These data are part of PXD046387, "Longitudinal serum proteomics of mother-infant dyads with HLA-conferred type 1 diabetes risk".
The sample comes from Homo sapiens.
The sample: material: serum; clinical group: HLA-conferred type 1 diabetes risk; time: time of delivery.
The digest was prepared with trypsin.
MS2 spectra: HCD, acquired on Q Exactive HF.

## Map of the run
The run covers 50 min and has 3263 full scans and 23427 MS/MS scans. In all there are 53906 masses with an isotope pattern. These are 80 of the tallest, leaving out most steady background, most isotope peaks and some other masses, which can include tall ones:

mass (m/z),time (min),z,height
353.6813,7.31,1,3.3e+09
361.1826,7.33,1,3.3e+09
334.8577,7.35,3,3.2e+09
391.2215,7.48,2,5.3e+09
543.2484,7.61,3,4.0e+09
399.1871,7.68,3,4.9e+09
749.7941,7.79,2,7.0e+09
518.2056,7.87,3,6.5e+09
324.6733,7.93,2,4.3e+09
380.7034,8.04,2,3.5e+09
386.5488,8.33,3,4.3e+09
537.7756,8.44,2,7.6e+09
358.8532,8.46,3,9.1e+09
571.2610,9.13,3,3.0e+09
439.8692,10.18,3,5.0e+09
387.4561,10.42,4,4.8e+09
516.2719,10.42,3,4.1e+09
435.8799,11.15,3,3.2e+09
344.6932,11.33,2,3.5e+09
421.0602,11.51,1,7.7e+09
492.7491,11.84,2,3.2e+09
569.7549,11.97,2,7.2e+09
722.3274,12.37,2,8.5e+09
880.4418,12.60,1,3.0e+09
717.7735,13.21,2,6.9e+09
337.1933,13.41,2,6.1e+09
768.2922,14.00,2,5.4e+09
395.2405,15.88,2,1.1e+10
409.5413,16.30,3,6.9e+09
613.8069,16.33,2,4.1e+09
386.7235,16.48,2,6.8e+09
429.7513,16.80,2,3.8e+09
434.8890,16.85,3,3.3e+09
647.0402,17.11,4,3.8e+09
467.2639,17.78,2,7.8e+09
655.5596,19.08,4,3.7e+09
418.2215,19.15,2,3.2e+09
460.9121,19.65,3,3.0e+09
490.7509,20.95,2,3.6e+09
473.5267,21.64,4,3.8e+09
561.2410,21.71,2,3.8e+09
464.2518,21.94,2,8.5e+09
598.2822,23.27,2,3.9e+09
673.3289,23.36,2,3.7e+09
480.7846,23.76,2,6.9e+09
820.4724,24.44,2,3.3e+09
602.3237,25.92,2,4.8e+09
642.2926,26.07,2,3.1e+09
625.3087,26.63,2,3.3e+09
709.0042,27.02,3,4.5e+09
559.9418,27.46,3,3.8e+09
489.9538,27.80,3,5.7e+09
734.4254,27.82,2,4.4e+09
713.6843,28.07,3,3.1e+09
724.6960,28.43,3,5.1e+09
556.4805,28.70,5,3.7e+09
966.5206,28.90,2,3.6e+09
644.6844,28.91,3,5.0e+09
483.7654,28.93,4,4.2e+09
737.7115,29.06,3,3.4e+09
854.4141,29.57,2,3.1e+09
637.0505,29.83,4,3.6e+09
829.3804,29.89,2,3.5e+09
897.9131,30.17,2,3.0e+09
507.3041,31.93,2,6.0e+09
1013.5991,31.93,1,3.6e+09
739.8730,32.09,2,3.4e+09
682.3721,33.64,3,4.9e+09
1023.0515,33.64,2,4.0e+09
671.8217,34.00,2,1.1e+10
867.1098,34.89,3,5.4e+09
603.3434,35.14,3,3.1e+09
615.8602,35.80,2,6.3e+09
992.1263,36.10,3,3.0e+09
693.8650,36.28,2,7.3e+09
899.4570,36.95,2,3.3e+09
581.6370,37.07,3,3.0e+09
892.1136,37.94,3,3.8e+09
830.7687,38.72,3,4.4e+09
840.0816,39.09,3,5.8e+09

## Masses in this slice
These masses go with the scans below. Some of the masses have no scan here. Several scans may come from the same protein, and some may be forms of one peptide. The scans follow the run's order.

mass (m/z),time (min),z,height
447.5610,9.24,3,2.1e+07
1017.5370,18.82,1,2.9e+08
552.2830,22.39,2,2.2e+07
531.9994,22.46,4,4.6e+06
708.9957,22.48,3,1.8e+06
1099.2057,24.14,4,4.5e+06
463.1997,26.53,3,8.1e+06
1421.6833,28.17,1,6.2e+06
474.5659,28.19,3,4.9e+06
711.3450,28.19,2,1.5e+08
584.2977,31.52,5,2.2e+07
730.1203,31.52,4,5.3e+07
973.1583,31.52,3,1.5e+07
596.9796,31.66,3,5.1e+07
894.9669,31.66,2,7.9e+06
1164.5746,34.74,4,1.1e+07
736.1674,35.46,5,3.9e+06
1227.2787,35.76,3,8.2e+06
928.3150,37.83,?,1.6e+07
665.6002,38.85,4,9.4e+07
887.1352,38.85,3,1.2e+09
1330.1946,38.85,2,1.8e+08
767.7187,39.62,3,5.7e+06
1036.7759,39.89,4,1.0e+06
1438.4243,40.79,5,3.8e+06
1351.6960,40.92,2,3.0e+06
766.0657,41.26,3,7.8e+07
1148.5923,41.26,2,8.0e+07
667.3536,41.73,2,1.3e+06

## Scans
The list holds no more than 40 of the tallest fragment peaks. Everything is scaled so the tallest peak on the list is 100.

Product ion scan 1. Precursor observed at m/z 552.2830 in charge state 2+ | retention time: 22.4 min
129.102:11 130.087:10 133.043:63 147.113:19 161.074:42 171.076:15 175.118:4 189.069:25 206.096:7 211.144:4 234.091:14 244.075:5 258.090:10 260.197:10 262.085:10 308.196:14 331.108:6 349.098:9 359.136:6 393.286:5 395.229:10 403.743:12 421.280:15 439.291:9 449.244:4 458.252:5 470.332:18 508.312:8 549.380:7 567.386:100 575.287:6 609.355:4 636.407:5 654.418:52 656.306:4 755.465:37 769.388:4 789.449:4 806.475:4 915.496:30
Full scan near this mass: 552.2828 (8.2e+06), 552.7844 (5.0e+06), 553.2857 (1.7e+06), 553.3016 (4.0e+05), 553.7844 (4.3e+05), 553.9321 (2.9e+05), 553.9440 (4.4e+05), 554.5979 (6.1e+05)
Assignments: 147.11 (y1 +K), 260.20 (y2 +I), 470.33 (y4 +PL), 567.39 (y5 +P), 654.42 (y6 +S), 755.47 (y7 +T), 915.50 (y8 +C(cam)), 458.25 (y8(2+)), 189.07 (b2 +GM), 349.10 (b3 +C(cam)), 129.10 (y1-H2O), 130.09 (y1-NH3), 636.41 (y6-H2O), 449.24 (y8-H2O(2+)), 161.07 (a2), 211.14 (internal PL), 234.09 (internal C(cam)T-CO), 244.08 (internal C(cam)T-H2O), 262.09 (internal C(cam)T), 308.20 (internal PPL), 395.23 (internal SPPL), 421.28 (internal PPLI), 133.04 (C(cam) immonium)
Likeliest peptide: GMC(cam)TSPPLIK
Conf.: confident
Protein: Coagulation factor XIII B chain (F13B, P05160)

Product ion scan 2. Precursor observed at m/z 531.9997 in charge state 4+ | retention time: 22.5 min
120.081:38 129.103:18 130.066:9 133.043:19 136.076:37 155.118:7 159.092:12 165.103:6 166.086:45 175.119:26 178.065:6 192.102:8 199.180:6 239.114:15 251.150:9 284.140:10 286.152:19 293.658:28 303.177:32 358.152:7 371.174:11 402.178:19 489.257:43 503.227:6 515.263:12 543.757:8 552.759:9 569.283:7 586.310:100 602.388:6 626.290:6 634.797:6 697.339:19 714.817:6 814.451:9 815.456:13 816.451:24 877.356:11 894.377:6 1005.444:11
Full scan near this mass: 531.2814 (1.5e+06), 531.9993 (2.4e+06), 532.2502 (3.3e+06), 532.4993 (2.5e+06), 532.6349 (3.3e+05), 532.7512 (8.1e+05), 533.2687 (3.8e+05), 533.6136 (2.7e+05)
Assignments: 175.12 (y1 +R), 303.18 (y2 +Q), 489.26 (y3 +W), 586.31 (y4 +P), 293.66 (y4(2+)), 402.18 (b3 +YTH), 515.26 (b4 +L), 877.36 (b7 +SC(cam)D), 1005.44 (b8 +K), 503.23 (b8(2+)), 552.76 (b9(2+) +V), 626.29 (b10(2+) +F), 286.15 (y2-NH3), 569.28 (y4-NH3), 697.34 (y5-NH3), 543.76 (b9-H2O(2+)), 239.11 (internal TH), 251.15 (internal HL), 284.14 (internal PW), 120.08 (F immonium), 133.04 (C(cam) immonium), 136.08 (Y immonium), 159.09 (W immonium)
Likeliest peptide: YTHLSC(cam)DKVFC(cam)QPWQR
Conf.: confident
Protein: Complement factor I (CFI, P05156)

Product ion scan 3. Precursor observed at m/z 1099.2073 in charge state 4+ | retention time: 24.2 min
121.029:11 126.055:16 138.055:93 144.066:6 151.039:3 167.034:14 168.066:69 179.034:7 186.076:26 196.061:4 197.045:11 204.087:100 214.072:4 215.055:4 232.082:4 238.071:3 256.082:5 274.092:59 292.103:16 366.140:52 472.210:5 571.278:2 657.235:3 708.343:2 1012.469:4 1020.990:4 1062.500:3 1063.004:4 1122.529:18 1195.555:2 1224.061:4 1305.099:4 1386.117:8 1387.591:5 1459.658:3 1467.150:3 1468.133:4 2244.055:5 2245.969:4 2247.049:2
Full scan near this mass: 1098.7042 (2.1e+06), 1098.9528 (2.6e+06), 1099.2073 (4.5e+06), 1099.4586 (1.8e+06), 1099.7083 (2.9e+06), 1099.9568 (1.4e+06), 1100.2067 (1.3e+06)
Assignments: none made
Likeliest peptide: none found

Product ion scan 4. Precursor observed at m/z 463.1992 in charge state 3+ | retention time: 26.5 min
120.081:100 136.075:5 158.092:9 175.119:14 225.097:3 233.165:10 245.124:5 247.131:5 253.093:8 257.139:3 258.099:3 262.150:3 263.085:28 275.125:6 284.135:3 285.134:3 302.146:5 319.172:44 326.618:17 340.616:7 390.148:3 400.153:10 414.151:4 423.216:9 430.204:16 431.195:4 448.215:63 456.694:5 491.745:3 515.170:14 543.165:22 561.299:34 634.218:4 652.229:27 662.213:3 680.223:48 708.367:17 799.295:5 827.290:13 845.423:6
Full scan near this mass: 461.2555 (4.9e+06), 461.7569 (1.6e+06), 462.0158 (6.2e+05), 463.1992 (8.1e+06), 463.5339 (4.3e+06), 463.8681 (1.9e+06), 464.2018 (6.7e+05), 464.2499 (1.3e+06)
Assignments: 175.12 (y1 +R), 262.15 (y2 +S), 319.17 (y3 +G), 448.22 (y4 +E), 561.30 (y5 +L), 708.37 (y6 +F), 845.42 (y7 +H), 423.22 (y7(2+)), 491.75 (y8(2+) +H), 543.17 (b4), 680.22 (b5 +H), 340.62 (b5(2+)), 827.29 (b6 +F), 414.15 (b6(2+)), 158.09 (y1-NH3), 245.12 (y2-NH3), 302.15 (y3-NH3), 430.20 (y4-H2O), 662.21 (b5-H2O), 263.09 (a2), 515.17 (a4), 652.23 (a5), 799.30 (a6), 225.10 (internal DH-CO), 247.13 (internal HH-CO), 253.09 (internal DH), 257.14 (internal HF-CO), 275.13 (internal HH), 285.13 (internal HF), 390.15 (internal DHH), 120.08 (F immonium)
Likeliest peptide: C(pyrocam)FDHHFLEGSR
Conf.: likely
Protein: Coagulation factor XIII B chain (F13B, P05160), if the peptide is right

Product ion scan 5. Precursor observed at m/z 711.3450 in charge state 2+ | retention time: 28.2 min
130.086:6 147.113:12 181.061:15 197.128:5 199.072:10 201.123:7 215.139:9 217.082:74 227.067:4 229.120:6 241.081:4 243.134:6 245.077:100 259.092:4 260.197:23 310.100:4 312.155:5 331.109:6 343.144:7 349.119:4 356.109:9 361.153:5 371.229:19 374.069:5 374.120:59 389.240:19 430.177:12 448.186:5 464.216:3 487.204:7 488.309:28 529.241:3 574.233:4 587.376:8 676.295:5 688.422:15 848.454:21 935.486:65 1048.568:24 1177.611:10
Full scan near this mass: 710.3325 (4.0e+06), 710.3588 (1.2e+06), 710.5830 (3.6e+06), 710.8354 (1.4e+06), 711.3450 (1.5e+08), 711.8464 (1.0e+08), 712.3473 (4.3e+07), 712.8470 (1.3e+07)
Assignments: 147.11 (y1 +K), 260.20 (y2 +L), 389.24 (y3 +E), 488.31 (y4 +V), 587.38 (y5 +V), 688.42 (y6 +T), 848.45 (y7 +C(cam)), 935.49 (y8 +S), 1048.57 (y9 +L), 1177.61 (y10 +E), 245.08 (b2 +DE), 374.12 (b3 +E), 487.20 (b4 +L), 574.23 (b5 +S), 130.09 (y1-NH3), 371.23 (y3-H2O), 227.07 (b2-H2O), 356.11 (b3-H2O), 217.08 (a2), 201.12 (internal LS), 215.14 (internal EL-CO), 229.12 (internal VE), 241.08 (internal EE-H2O), 243.13 (internal EL), 259.09 (internal EE), 331.11 (internal SC(cam)T-H2O), 343.14 (internal LSC(cam)-H2O), 349.12 (internal SC(cam)T), 361.15 (internal LSC(cam)), 448.19 (internal SC(cam)TV)
Likeliest peptide: DEELSC(cam)TVVELK
Conf.: confident
Protein: Alpha-1-antichymotrypsin (SERPINA3, P01011)

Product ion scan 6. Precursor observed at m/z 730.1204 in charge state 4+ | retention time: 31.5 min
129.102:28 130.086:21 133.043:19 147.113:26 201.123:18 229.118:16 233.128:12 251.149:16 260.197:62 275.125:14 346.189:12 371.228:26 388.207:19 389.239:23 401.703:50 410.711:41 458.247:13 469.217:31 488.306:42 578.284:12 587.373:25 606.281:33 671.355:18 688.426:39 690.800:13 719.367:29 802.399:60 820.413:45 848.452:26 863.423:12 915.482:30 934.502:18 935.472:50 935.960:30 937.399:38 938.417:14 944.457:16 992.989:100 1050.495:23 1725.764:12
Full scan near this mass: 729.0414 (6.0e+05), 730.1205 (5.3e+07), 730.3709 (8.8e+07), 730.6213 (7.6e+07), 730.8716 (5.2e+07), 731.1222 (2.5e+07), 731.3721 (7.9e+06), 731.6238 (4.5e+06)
Relative to scan 5, the neutral mass is about 1495.78 Da heavier. Shared peaks include scan 5's y1, y2, y3, y4, y5, y6, y7 and y8.
Assignments: 147.11 (y1 +K), 260.20 (y2 +L), 389.24 (y3 +E), 488.31 (y4 +V), 587.37 (y5 +V), 688.43 (y6 +T), 848.45 (y7 +C(cam)), 935.47 (y8 +S), 944.46 (y15(2+)), 992.99 (y16(2+) +P), 469.22 (b4), 606.28 (b5 +H), 719.37 (b6 +L), 820.41 (b7 +T), 410.71 (b7(2+)), 129.10 (y1-H2O), 130.09 (y1-NH3), 371.23 (y3-H2O), 935.96 (y15-NH3(2+)), 802.40 (b7-H2O), 401.70 (b7-H2O(2+)), 915.48 (b8-H2O), 458.25 (b8-H2O(2+)), 578.28 (a5), 201.12 (internal SL), 229.12 (internal VE), 251.15 (internal LH), 275.13 (internal HH), 388.21 (internal LHH), 133.04 (C(cam) immonium)
Likeliest peptide: MSLHHLTIPYFRDEELSC(cam)TVVELK
Conf.: confident
Protein: Alpha-1-antichymotrypsin (SERPINA3, P01011)

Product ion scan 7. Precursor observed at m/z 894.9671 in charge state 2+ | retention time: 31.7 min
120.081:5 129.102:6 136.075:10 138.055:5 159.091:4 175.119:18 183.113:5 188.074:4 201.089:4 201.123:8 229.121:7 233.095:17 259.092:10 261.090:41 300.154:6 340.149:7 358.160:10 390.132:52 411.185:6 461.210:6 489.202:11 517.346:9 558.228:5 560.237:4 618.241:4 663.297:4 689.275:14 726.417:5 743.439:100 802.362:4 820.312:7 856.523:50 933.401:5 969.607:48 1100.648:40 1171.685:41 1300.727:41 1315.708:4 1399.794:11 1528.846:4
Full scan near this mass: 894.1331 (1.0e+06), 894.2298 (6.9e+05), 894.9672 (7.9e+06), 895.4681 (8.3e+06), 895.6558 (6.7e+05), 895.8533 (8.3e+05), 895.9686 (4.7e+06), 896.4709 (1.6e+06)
Assignments: 175.12 (y1 +R), 517.35 (y4 +TLK), 743.44 (y6 +PE), 856.52 (y7 +L), 969.61 (y8 +L), 1100.65 (y9 +M), 1171.69 (y10 +A), 1300.73 (y11 +E), 1399.79 (y12 +V), 1528.85 (y13 +E), 261.09 (b2 +ME), 390.13 (b3 +E), 489.20 (b4 +V), 618.24 (b5 +E), 689.28 (b6 +A), 820.31 (b7 +M), 933.40 (b8 +L), 726.42 (y6-NH3), 233.10 (a2), 259.09 (internal EE), 300.15 (internal VEA), 340.15 (internal EEV-H2O), 358.16 (internal EEV)
Likeliest peptide: MEEVEAMLLPETLKR
Conf.: confident
Protein: Alpha-1-antichymotrypsin (SERPINA3, P01011)

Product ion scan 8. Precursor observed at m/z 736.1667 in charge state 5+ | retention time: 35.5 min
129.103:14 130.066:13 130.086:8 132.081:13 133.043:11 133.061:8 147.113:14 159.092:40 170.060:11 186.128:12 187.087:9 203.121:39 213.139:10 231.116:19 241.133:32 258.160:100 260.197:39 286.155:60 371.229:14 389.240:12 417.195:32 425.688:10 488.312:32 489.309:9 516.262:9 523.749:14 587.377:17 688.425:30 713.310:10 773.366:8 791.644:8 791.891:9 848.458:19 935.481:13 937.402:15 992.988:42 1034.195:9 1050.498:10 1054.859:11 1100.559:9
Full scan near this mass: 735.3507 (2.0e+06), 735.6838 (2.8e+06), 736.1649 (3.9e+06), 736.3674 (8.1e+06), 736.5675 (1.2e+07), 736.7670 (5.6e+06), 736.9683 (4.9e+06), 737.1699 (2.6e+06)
Assignments: 147.11 (y1 +K), 260.20 (y2 +L), 389.24 (y3 +E), 488.31 (y4 +V), 587.38 (y5 +V), 688.43 (y6 +T), 848.46 (y7 +C(cam)), 935.48 (y8 +S), 992.99 (y16(2+)), 286.16 (b2 +WV), 417.20 (b3 +M), 516.26 (b4 +V), 129.10 (y1-H2O), 130.09 (y1-NH3), 371.23 (y3-H2O), 258.16 (a2), 203.12 (internal VM-CO), 231.12 (internal VM), 713.31 (internal PMM(ox)SLH), 133.04 (C(cam) immonium), 159.09 (W immonium)
Likeliest peptide: WVMVPMM(ox)SLHHLTIPYFRDEELSC(cam)TVVELK
Conf.: possible
Also possible: WVMVPM(ox)MSLHHLTIPYFRDEELSC(cam)TVVELK - possible
The site of the modification is ambiguous.
Protein: Alpha-1-antichymotrypsin (SERPINA3, P01011)

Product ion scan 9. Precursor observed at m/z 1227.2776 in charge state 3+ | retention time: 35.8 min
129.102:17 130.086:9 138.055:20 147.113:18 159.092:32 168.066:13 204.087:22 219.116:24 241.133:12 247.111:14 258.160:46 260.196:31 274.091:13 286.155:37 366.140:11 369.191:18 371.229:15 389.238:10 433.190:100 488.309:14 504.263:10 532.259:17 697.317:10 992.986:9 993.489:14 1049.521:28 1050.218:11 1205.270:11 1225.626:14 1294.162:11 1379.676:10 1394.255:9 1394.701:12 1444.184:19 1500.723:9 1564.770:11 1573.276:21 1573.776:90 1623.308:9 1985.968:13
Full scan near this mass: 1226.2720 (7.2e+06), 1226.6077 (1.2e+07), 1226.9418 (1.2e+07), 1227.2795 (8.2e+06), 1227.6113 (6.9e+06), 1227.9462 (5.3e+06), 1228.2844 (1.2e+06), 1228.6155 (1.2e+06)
Assignments: 147.11 (y1 +K), 260.20 (y2 +L), 389.24 (y3 +E), 488.31 (y4 +V), 992.99 (y16(2+)), 1049.52 (y17(2+) +I), 1573.28 (y26(2+)), 286.16 (b2 +WV), 433.19 (b3 +M(ox)), 532.26 (b4 +V), 129.10 (y1-H2O), 130.09 (y1-NH3), 371.23 (y3-H2O), 1564.77 (y26-NH3(2+)), 369.19 (b3-CH4SO), 258.16 (a2), 504.26 (a4), 219.12 (internal VM(ox)-CO), 247.11 (internal VM(ox)), 697.32 (internal PMMSLH), 159.09 (W immonium), 993.49 (y16(2+) isotope), 1573.78 (y26(2+) isotope)
Likeliest peptide: WVM(ox)VPMMSLHHLTIPYFRDEELSC(cam)TVVELK picked at isotope +3
Conf.: probable
Protein: Alpha-1-antichymotrypsin (SERPINA3, P01011)

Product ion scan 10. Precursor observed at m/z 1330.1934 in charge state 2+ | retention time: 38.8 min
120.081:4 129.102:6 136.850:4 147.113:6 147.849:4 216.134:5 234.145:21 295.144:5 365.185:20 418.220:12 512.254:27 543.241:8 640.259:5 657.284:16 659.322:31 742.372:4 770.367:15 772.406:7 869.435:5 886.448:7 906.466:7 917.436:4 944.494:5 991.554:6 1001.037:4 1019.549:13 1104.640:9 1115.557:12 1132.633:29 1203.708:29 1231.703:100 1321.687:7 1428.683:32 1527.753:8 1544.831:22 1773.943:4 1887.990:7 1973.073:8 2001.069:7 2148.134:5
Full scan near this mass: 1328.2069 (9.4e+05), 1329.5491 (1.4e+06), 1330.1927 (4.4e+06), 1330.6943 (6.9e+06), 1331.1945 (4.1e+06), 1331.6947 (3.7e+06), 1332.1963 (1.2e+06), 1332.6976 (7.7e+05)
Assignments: 147.11 (y1 +K), 234.15 (y2 +S), 365.19 (y3 +M), 512.25 (y4 +F), 659.32 (y5 +F), 772.41 (y6 +I), 886.45 (y7 +N), 1115.56 (y9 +TQ), 1428.68 (y12 +PTD), 1527.75 (y13 +V), 418.22 (b3 +FNR), 906.47 (b7), 1019.55 (b8 +I), 1132.63 (b9 +I), 1231.70 (b10 +V), 1544.83 (b13 +PTD), 1773.94 (b15 +TQ), 1887.99 (b16 +N), 944.49 (b16(2+)), 2001.07 (b17 +I), 1001.04 (b17(2+)), 2148.13 (b18 +F), 129.10 (y1-H2O), 216.13 (y2-H2O), 991.55 (a8), 1104.64 (a9), 1203.71 (a10), 1973.07 (a17), 1321.69 (p-NH3(2+)), 295.14 (internal FF), 543.24 (internal PTDTQ), 657.28 (internal PTDTQN), 120.08 (F immonium)
Likeliest peptide: FNRPFLMIIVPTDTQNIFFMSK
Conf.: confident
Protein: Alpha-1-antichymotrypsin (SERPINA3, P01011)

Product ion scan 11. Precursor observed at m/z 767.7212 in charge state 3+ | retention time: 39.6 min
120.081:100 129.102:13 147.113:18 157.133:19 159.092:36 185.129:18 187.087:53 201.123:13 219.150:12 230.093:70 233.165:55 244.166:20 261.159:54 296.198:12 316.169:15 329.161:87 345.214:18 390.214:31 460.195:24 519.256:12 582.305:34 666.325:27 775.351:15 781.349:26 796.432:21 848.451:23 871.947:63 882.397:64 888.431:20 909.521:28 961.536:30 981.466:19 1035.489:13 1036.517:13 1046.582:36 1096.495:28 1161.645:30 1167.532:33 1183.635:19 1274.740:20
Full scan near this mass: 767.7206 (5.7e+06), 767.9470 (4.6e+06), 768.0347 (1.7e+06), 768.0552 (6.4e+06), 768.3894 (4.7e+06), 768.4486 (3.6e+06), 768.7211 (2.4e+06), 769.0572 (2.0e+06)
Assignments: 582.31 (y4), 796.43 (y6 +TI), 909.52 (y7 +L), 1046.58 (y8 +H), 1183.64 (y9 +H), 871.95 (y14(2+)), 230.09 (b1 +(carb)-W), 329.16 (b2 +V), 460.20 (b3 +M), 390.21 (y6-NH3(2+)), 201.12 (internal SL), 120.08 (F immonium), 159.09 (W immonium)
Likeliest peptide: (carb)-WVMVPMMSLHHLTIPYFR
Conf.: probable
Protein: Alpha-1-antichymotrypsin (SERPINA3, P01011)

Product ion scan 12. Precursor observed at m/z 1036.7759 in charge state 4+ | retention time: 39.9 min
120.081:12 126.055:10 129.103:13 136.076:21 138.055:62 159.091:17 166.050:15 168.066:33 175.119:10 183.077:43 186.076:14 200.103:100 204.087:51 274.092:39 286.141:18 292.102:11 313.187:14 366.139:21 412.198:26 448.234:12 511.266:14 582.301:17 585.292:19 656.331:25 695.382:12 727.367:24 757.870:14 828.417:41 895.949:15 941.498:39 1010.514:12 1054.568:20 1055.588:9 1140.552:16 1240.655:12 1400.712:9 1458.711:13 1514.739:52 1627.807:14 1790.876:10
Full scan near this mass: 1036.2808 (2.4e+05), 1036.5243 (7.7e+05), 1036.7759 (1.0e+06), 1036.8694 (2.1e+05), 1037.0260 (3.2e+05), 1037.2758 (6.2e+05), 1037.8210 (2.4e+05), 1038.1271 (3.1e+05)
Assignments: 175.12 (y1 +R), 448.23 (y3 +C(cam)L), 585.29 (y4 +H), 656.33 (y5 +A), 727.37 (y6 +A), 828.42 (y7 +T), 941.50 (y8 +L), 1054.57 (y9 +I), 1240.66 (y10 +W), 1400.71 (y11 +C(cam)), 1514.74 (y13 +GG), 757.87 (y13(2+)), 1627.81 (y14 +I), 1790.88 (y15 +Y), 895.95 (y15(2+)), 200.10 (b2 +AQ), 313.19 (b3 +L), 695.38 (b7), 183.08 (b2-NH3), 286.14 (internal LGD), 412.20 (internal PWQ), 511.27 (internal PWQV), 582.30 (internal PWQVA), 136.08 (Y immonium), 159.09 (W immonium)
Likeliest peptide: AQLGDLPWQVAIKDASGITC(cam)GGIYIGGC(cam)WILTAAHC(cam)LR picked at isotope +2
Conf.: probable
Protein: Complement factor I (CFI, P05156)

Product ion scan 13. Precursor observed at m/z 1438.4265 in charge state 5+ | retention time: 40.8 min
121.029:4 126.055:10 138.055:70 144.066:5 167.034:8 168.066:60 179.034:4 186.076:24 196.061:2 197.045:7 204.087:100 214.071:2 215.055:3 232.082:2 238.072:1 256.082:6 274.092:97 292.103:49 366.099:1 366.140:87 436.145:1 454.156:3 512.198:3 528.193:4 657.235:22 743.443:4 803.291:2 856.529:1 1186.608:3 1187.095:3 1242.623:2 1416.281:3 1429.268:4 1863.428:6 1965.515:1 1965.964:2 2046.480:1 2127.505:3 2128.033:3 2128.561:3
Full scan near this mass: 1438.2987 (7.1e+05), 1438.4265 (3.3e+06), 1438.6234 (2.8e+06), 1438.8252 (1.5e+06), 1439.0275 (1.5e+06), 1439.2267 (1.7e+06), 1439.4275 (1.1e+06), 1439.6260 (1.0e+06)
Assignments: none made
Likeliest peptide: unknown

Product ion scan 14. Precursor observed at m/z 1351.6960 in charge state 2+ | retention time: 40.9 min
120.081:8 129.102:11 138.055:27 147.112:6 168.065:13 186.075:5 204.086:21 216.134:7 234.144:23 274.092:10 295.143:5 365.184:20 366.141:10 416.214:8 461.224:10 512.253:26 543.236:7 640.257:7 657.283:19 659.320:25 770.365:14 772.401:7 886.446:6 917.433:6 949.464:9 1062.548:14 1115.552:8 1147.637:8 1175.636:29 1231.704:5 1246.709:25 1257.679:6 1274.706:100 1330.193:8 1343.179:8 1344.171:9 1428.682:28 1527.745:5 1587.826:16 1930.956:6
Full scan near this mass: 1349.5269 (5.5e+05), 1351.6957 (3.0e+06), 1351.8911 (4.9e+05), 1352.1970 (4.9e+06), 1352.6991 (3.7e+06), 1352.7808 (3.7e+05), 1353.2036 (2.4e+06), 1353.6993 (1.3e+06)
Relative to scan 10, this peptide measures about 43.01 Da heavier. The peaks in common include that scan's y3, y4, y5, y6, y7, y9, y12 and y13. Shifted by that mass: scan 10's b3 to 461.22, b7 to 949.46, b8 to 1062.55, b9 to 1175.64, b10 to 1274.71.
Assignments: 147.11 (y1 +K), 234.14 (y2 +S), 365.18 (y3 +M), 512.25 (y4 +F), 659.32 (y5 +F), 772.40 (y6 +I), 886.45 (y7 +N), 1115.55 (y9 +TQ), 1428.68 (y12 +PTD), 1527.75 (y13 +V), 461.22 (b3 +(carb)-FNR), 949.46 (b7), 1062.55 (b8 +I), 1175.64 (b9 +I), 1274.71 (b10 +V), 1587.83 (b13 +PTD), 129.10 (y1-H2O), 216.13 (y2-H2O), 1257.68 (b10-NH3), 1147.64 (a9), 1246.71 (a10), 1343.18 (p-NH3(2+)), 295.14 (internal FF), 543.24 (internal PTDTQ), 657.28 (internal PTDTQN), 120.08 (F immonium)
Likeliest peptide: (carb)-FNRPFLMIIVPTDTQNIFFMSK
Conf.: likely
Protein: Alpha-1-antichymotrypsin (SERPINA3, P01011), if the peptide is right

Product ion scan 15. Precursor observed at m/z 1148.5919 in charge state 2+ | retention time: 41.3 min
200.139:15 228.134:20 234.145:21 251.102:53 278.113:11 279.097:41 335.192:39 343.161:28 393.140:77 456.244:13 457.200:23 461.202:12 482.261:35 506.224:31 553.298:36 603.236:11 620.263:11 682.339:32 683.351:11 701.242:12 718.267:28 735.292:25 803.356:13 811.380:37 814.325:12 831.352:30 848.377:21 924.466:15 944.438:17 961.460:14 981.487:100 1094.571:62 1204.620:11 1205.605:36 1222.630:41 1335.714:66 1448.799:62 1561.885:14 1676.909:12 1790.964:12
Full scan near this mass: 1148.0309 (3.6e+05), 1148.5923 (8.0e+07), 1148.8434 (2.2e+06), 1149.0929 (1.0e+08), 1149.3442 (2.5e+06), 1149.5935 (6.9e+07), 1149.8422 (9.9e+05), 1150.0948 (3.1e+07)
Assignments: 234.15 (y2 +SK), 335.19 (y3 +T), 482.26 (y4 +F), 553.30 (y5 +A), 682.34 (y6 +E), 811.38 (y7 +E), 924.47 (y8 +I), 981.49 (y9 +G), 1094.57 (y10 +L), 1222.63 (y11 +Q), 1335.71 (y12 +L), 1448.80 (y13 +L), 1561.89 (y14 +I), 1676.91 (y15 +D), 1790.96 (y16 +N), 279.10 (b2 +DY), 393.14 (b3 +N), 506.22 (b4 +L), 620.26 (b5 +N), 735.29 (b6 +D), 848.38 (b7 +I), 961.46 (b8 +L), 1204.62 (y11-H2O), 1205.61 (y11-NH3), 603.24 (b5-NH3), 718.27 (b6-NH3), 831.35 (b7-NH3), 944.44 (b8-NH3), 251.10 (a2), 200.14 (internal NL-CO), 228.13 (internal NL), 278.11 (internal YN), 343.16 (internal LND), 456.24 (internal LNDI), 457.20 (internal NLND)
Likeliest peptide: DYNLNDILLQLGIEEAFTSK
Conf.: confident
Protein: Alpha-1-antichymotrypsin (SERPINA3, P01011)

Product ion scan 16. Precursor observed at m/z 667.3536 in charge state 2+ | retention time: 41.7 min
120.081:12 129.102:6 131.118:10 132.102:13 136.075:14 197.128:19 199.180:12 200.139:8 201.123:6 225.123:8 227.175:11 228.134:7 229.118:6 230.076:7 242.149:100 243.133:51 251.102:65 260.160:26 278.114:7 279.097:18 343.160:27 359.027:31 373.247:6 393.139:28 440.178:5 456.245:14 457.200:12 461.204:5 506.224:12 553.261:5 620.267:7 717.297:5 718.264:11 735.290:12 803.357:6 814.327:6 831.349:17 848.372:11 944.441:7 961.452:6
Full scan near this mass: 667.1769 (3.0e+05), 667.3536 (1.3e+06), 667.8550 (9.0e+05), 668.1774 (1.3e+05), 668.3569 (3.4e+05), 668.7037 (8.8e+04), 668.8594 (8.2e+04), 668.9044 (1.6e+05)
Against scan 15, this peptide measures about 962.48 Da lighter. Recurring here: that scan's b2, b3, b4, b5, b6, b7 and b8. Shifted by that mass: scan 15's y11 to 260.16 (y2 here), y12 to 373.25 (y3 here).
Assignments: 132.10 (y1 +L), 260.16 (y2 +Q), 373.25 (y3 +L), 279.10 (b2 +DY), 393.14 (b3 +N), 506.22 (b4 +L), 620.27 (b5 +N), 735.29 (b6 +D), 848.37 (b7 +I), 961.45 (b8 +L), 242.15 (y2-H2O), 243.13 (y2-NH3), 718.26 (b6-NH3), 831.35 (b7-NH3), 944.44 (b8-NH3), 251.10 (a2), 199.18 (internal IL-CO), 200.14 (internal NL-CO), 201.12 (internal DI-CO), 227.18 (internal IL), 228.13 (internal NL), 229.12 (internal DI), 230.08 (internal ND), 278.11 (internal YN), 343.16 (internal LND), 456.25 (internal LNDI), 457.20 (internal NLND), 136.08 (Y immonium)
Likeliest peptide: DYNLNDILLQL
Conf.: confident
Protein: Alpha-1-antichymotrypsin (SERPINA3, P01011)

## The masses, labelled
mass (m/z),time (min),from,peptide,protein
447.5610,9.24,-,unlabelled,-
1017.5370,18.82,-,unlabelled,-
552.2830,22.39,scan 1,GMC(cam)TSPPLIK,F13B
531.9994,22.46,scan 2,YTHLSC(cam)DKVFC(cam)QPWQR,CFI
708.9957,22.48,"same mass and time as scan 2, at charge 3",YTHLSC(cam)DKVFC(cam)QPWQR,CFI
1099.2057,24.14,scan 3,unlabelled,-
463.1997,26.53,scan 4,C(pyrocam)FDHHFLEGSR (uncertain),"F13B, if the peptide is right"
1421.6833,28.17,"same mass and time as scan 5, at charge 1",DEELSC(cam)TVVELK,SERPINA3
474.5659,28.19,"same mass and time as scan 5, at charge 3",DEELSC(cam)TVVELK,SERPINA3
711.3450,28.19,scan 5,DEELSC(cam)TVVELK,SERPINA3
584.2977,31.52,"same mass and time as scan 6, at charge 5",MSLHHLTIPYFRDEELSC(cam)TVVELK,SERPINA3
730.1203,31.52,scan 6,MSLHHLTIPYFRDEELSC(cam)TVVELK,SERPINA3
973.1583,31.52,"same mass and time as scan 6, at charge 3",MSLHHLTIPYFRDEELSC(cam)TVVELK,SERPINA3
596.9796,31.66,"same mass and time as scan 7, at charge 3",MEEVEAMLLPETLKR,SERPINA3
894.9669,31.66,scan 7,MEEVEAMLLPETLKR,SERPINA3
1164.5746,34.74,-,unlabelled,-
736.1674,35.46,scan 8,WVMVPMM(ox)SLHHLTIPYFRDEELSC(cam)TVVELK (site uncertain),SERPINA3
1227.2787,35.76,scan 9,WVM(ox)VPMMSLHHLTIPYFRDEELSC(cam)TVVELK picked at isotope +3,SERPINA3
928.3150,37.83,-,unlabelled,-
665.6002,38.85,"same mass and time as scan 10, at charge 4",FNRPFLMIIVPTDTQNIFFMSK,SERPINA3
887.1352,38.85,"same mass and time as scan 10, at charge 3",FNRPFLMIIVPTDTQNIFFMSK,SERPINA3
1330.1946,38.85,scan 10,FNRPFLMIIVPTDTQNIFFMSK,SERPINA3
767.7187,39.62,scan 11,(carb)-WVMVPMMSLHHLTIPYFR,SERPINA3
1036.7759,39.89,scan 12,AQLGDLPWQVAIKDASGITC(cam)GGIYIGGC(cam)WILTAAHC(cam)LR picked at isotope +2,CFI
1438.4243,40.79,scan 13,unlabelled,-
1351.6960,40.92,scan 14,(carb)-FNRPFLMIIVPTDTQNIFFMSK (uncertain),"SERPINA3, if the peptide is right"
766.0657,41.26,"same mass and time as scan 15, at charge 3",DYNLNDILLQLGIEEAFTSK,SERPINA3
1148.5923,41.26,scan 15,DYNLNDILLQLGIEEAFTSK,SERPINA3
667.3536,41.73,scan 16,DYNLNDILLQL,SERPINA3

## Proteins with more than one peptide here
- Scans 2 and 12: 2 peptides of Complement factor I (CFI, P05156). These scans cover residues 38-53 and 346-383 of its 583 residues.
- Scans 5, 6, 7, 8, 9, 10, 11, 15 and 16: 8 peptides of Alpha-1-antichymotrypsin (SERPINA3, P01011). These scans cover residues 238-267, 284-298, 321-340 and 395-416 of its 423 residues. Scan 14 may belong here too.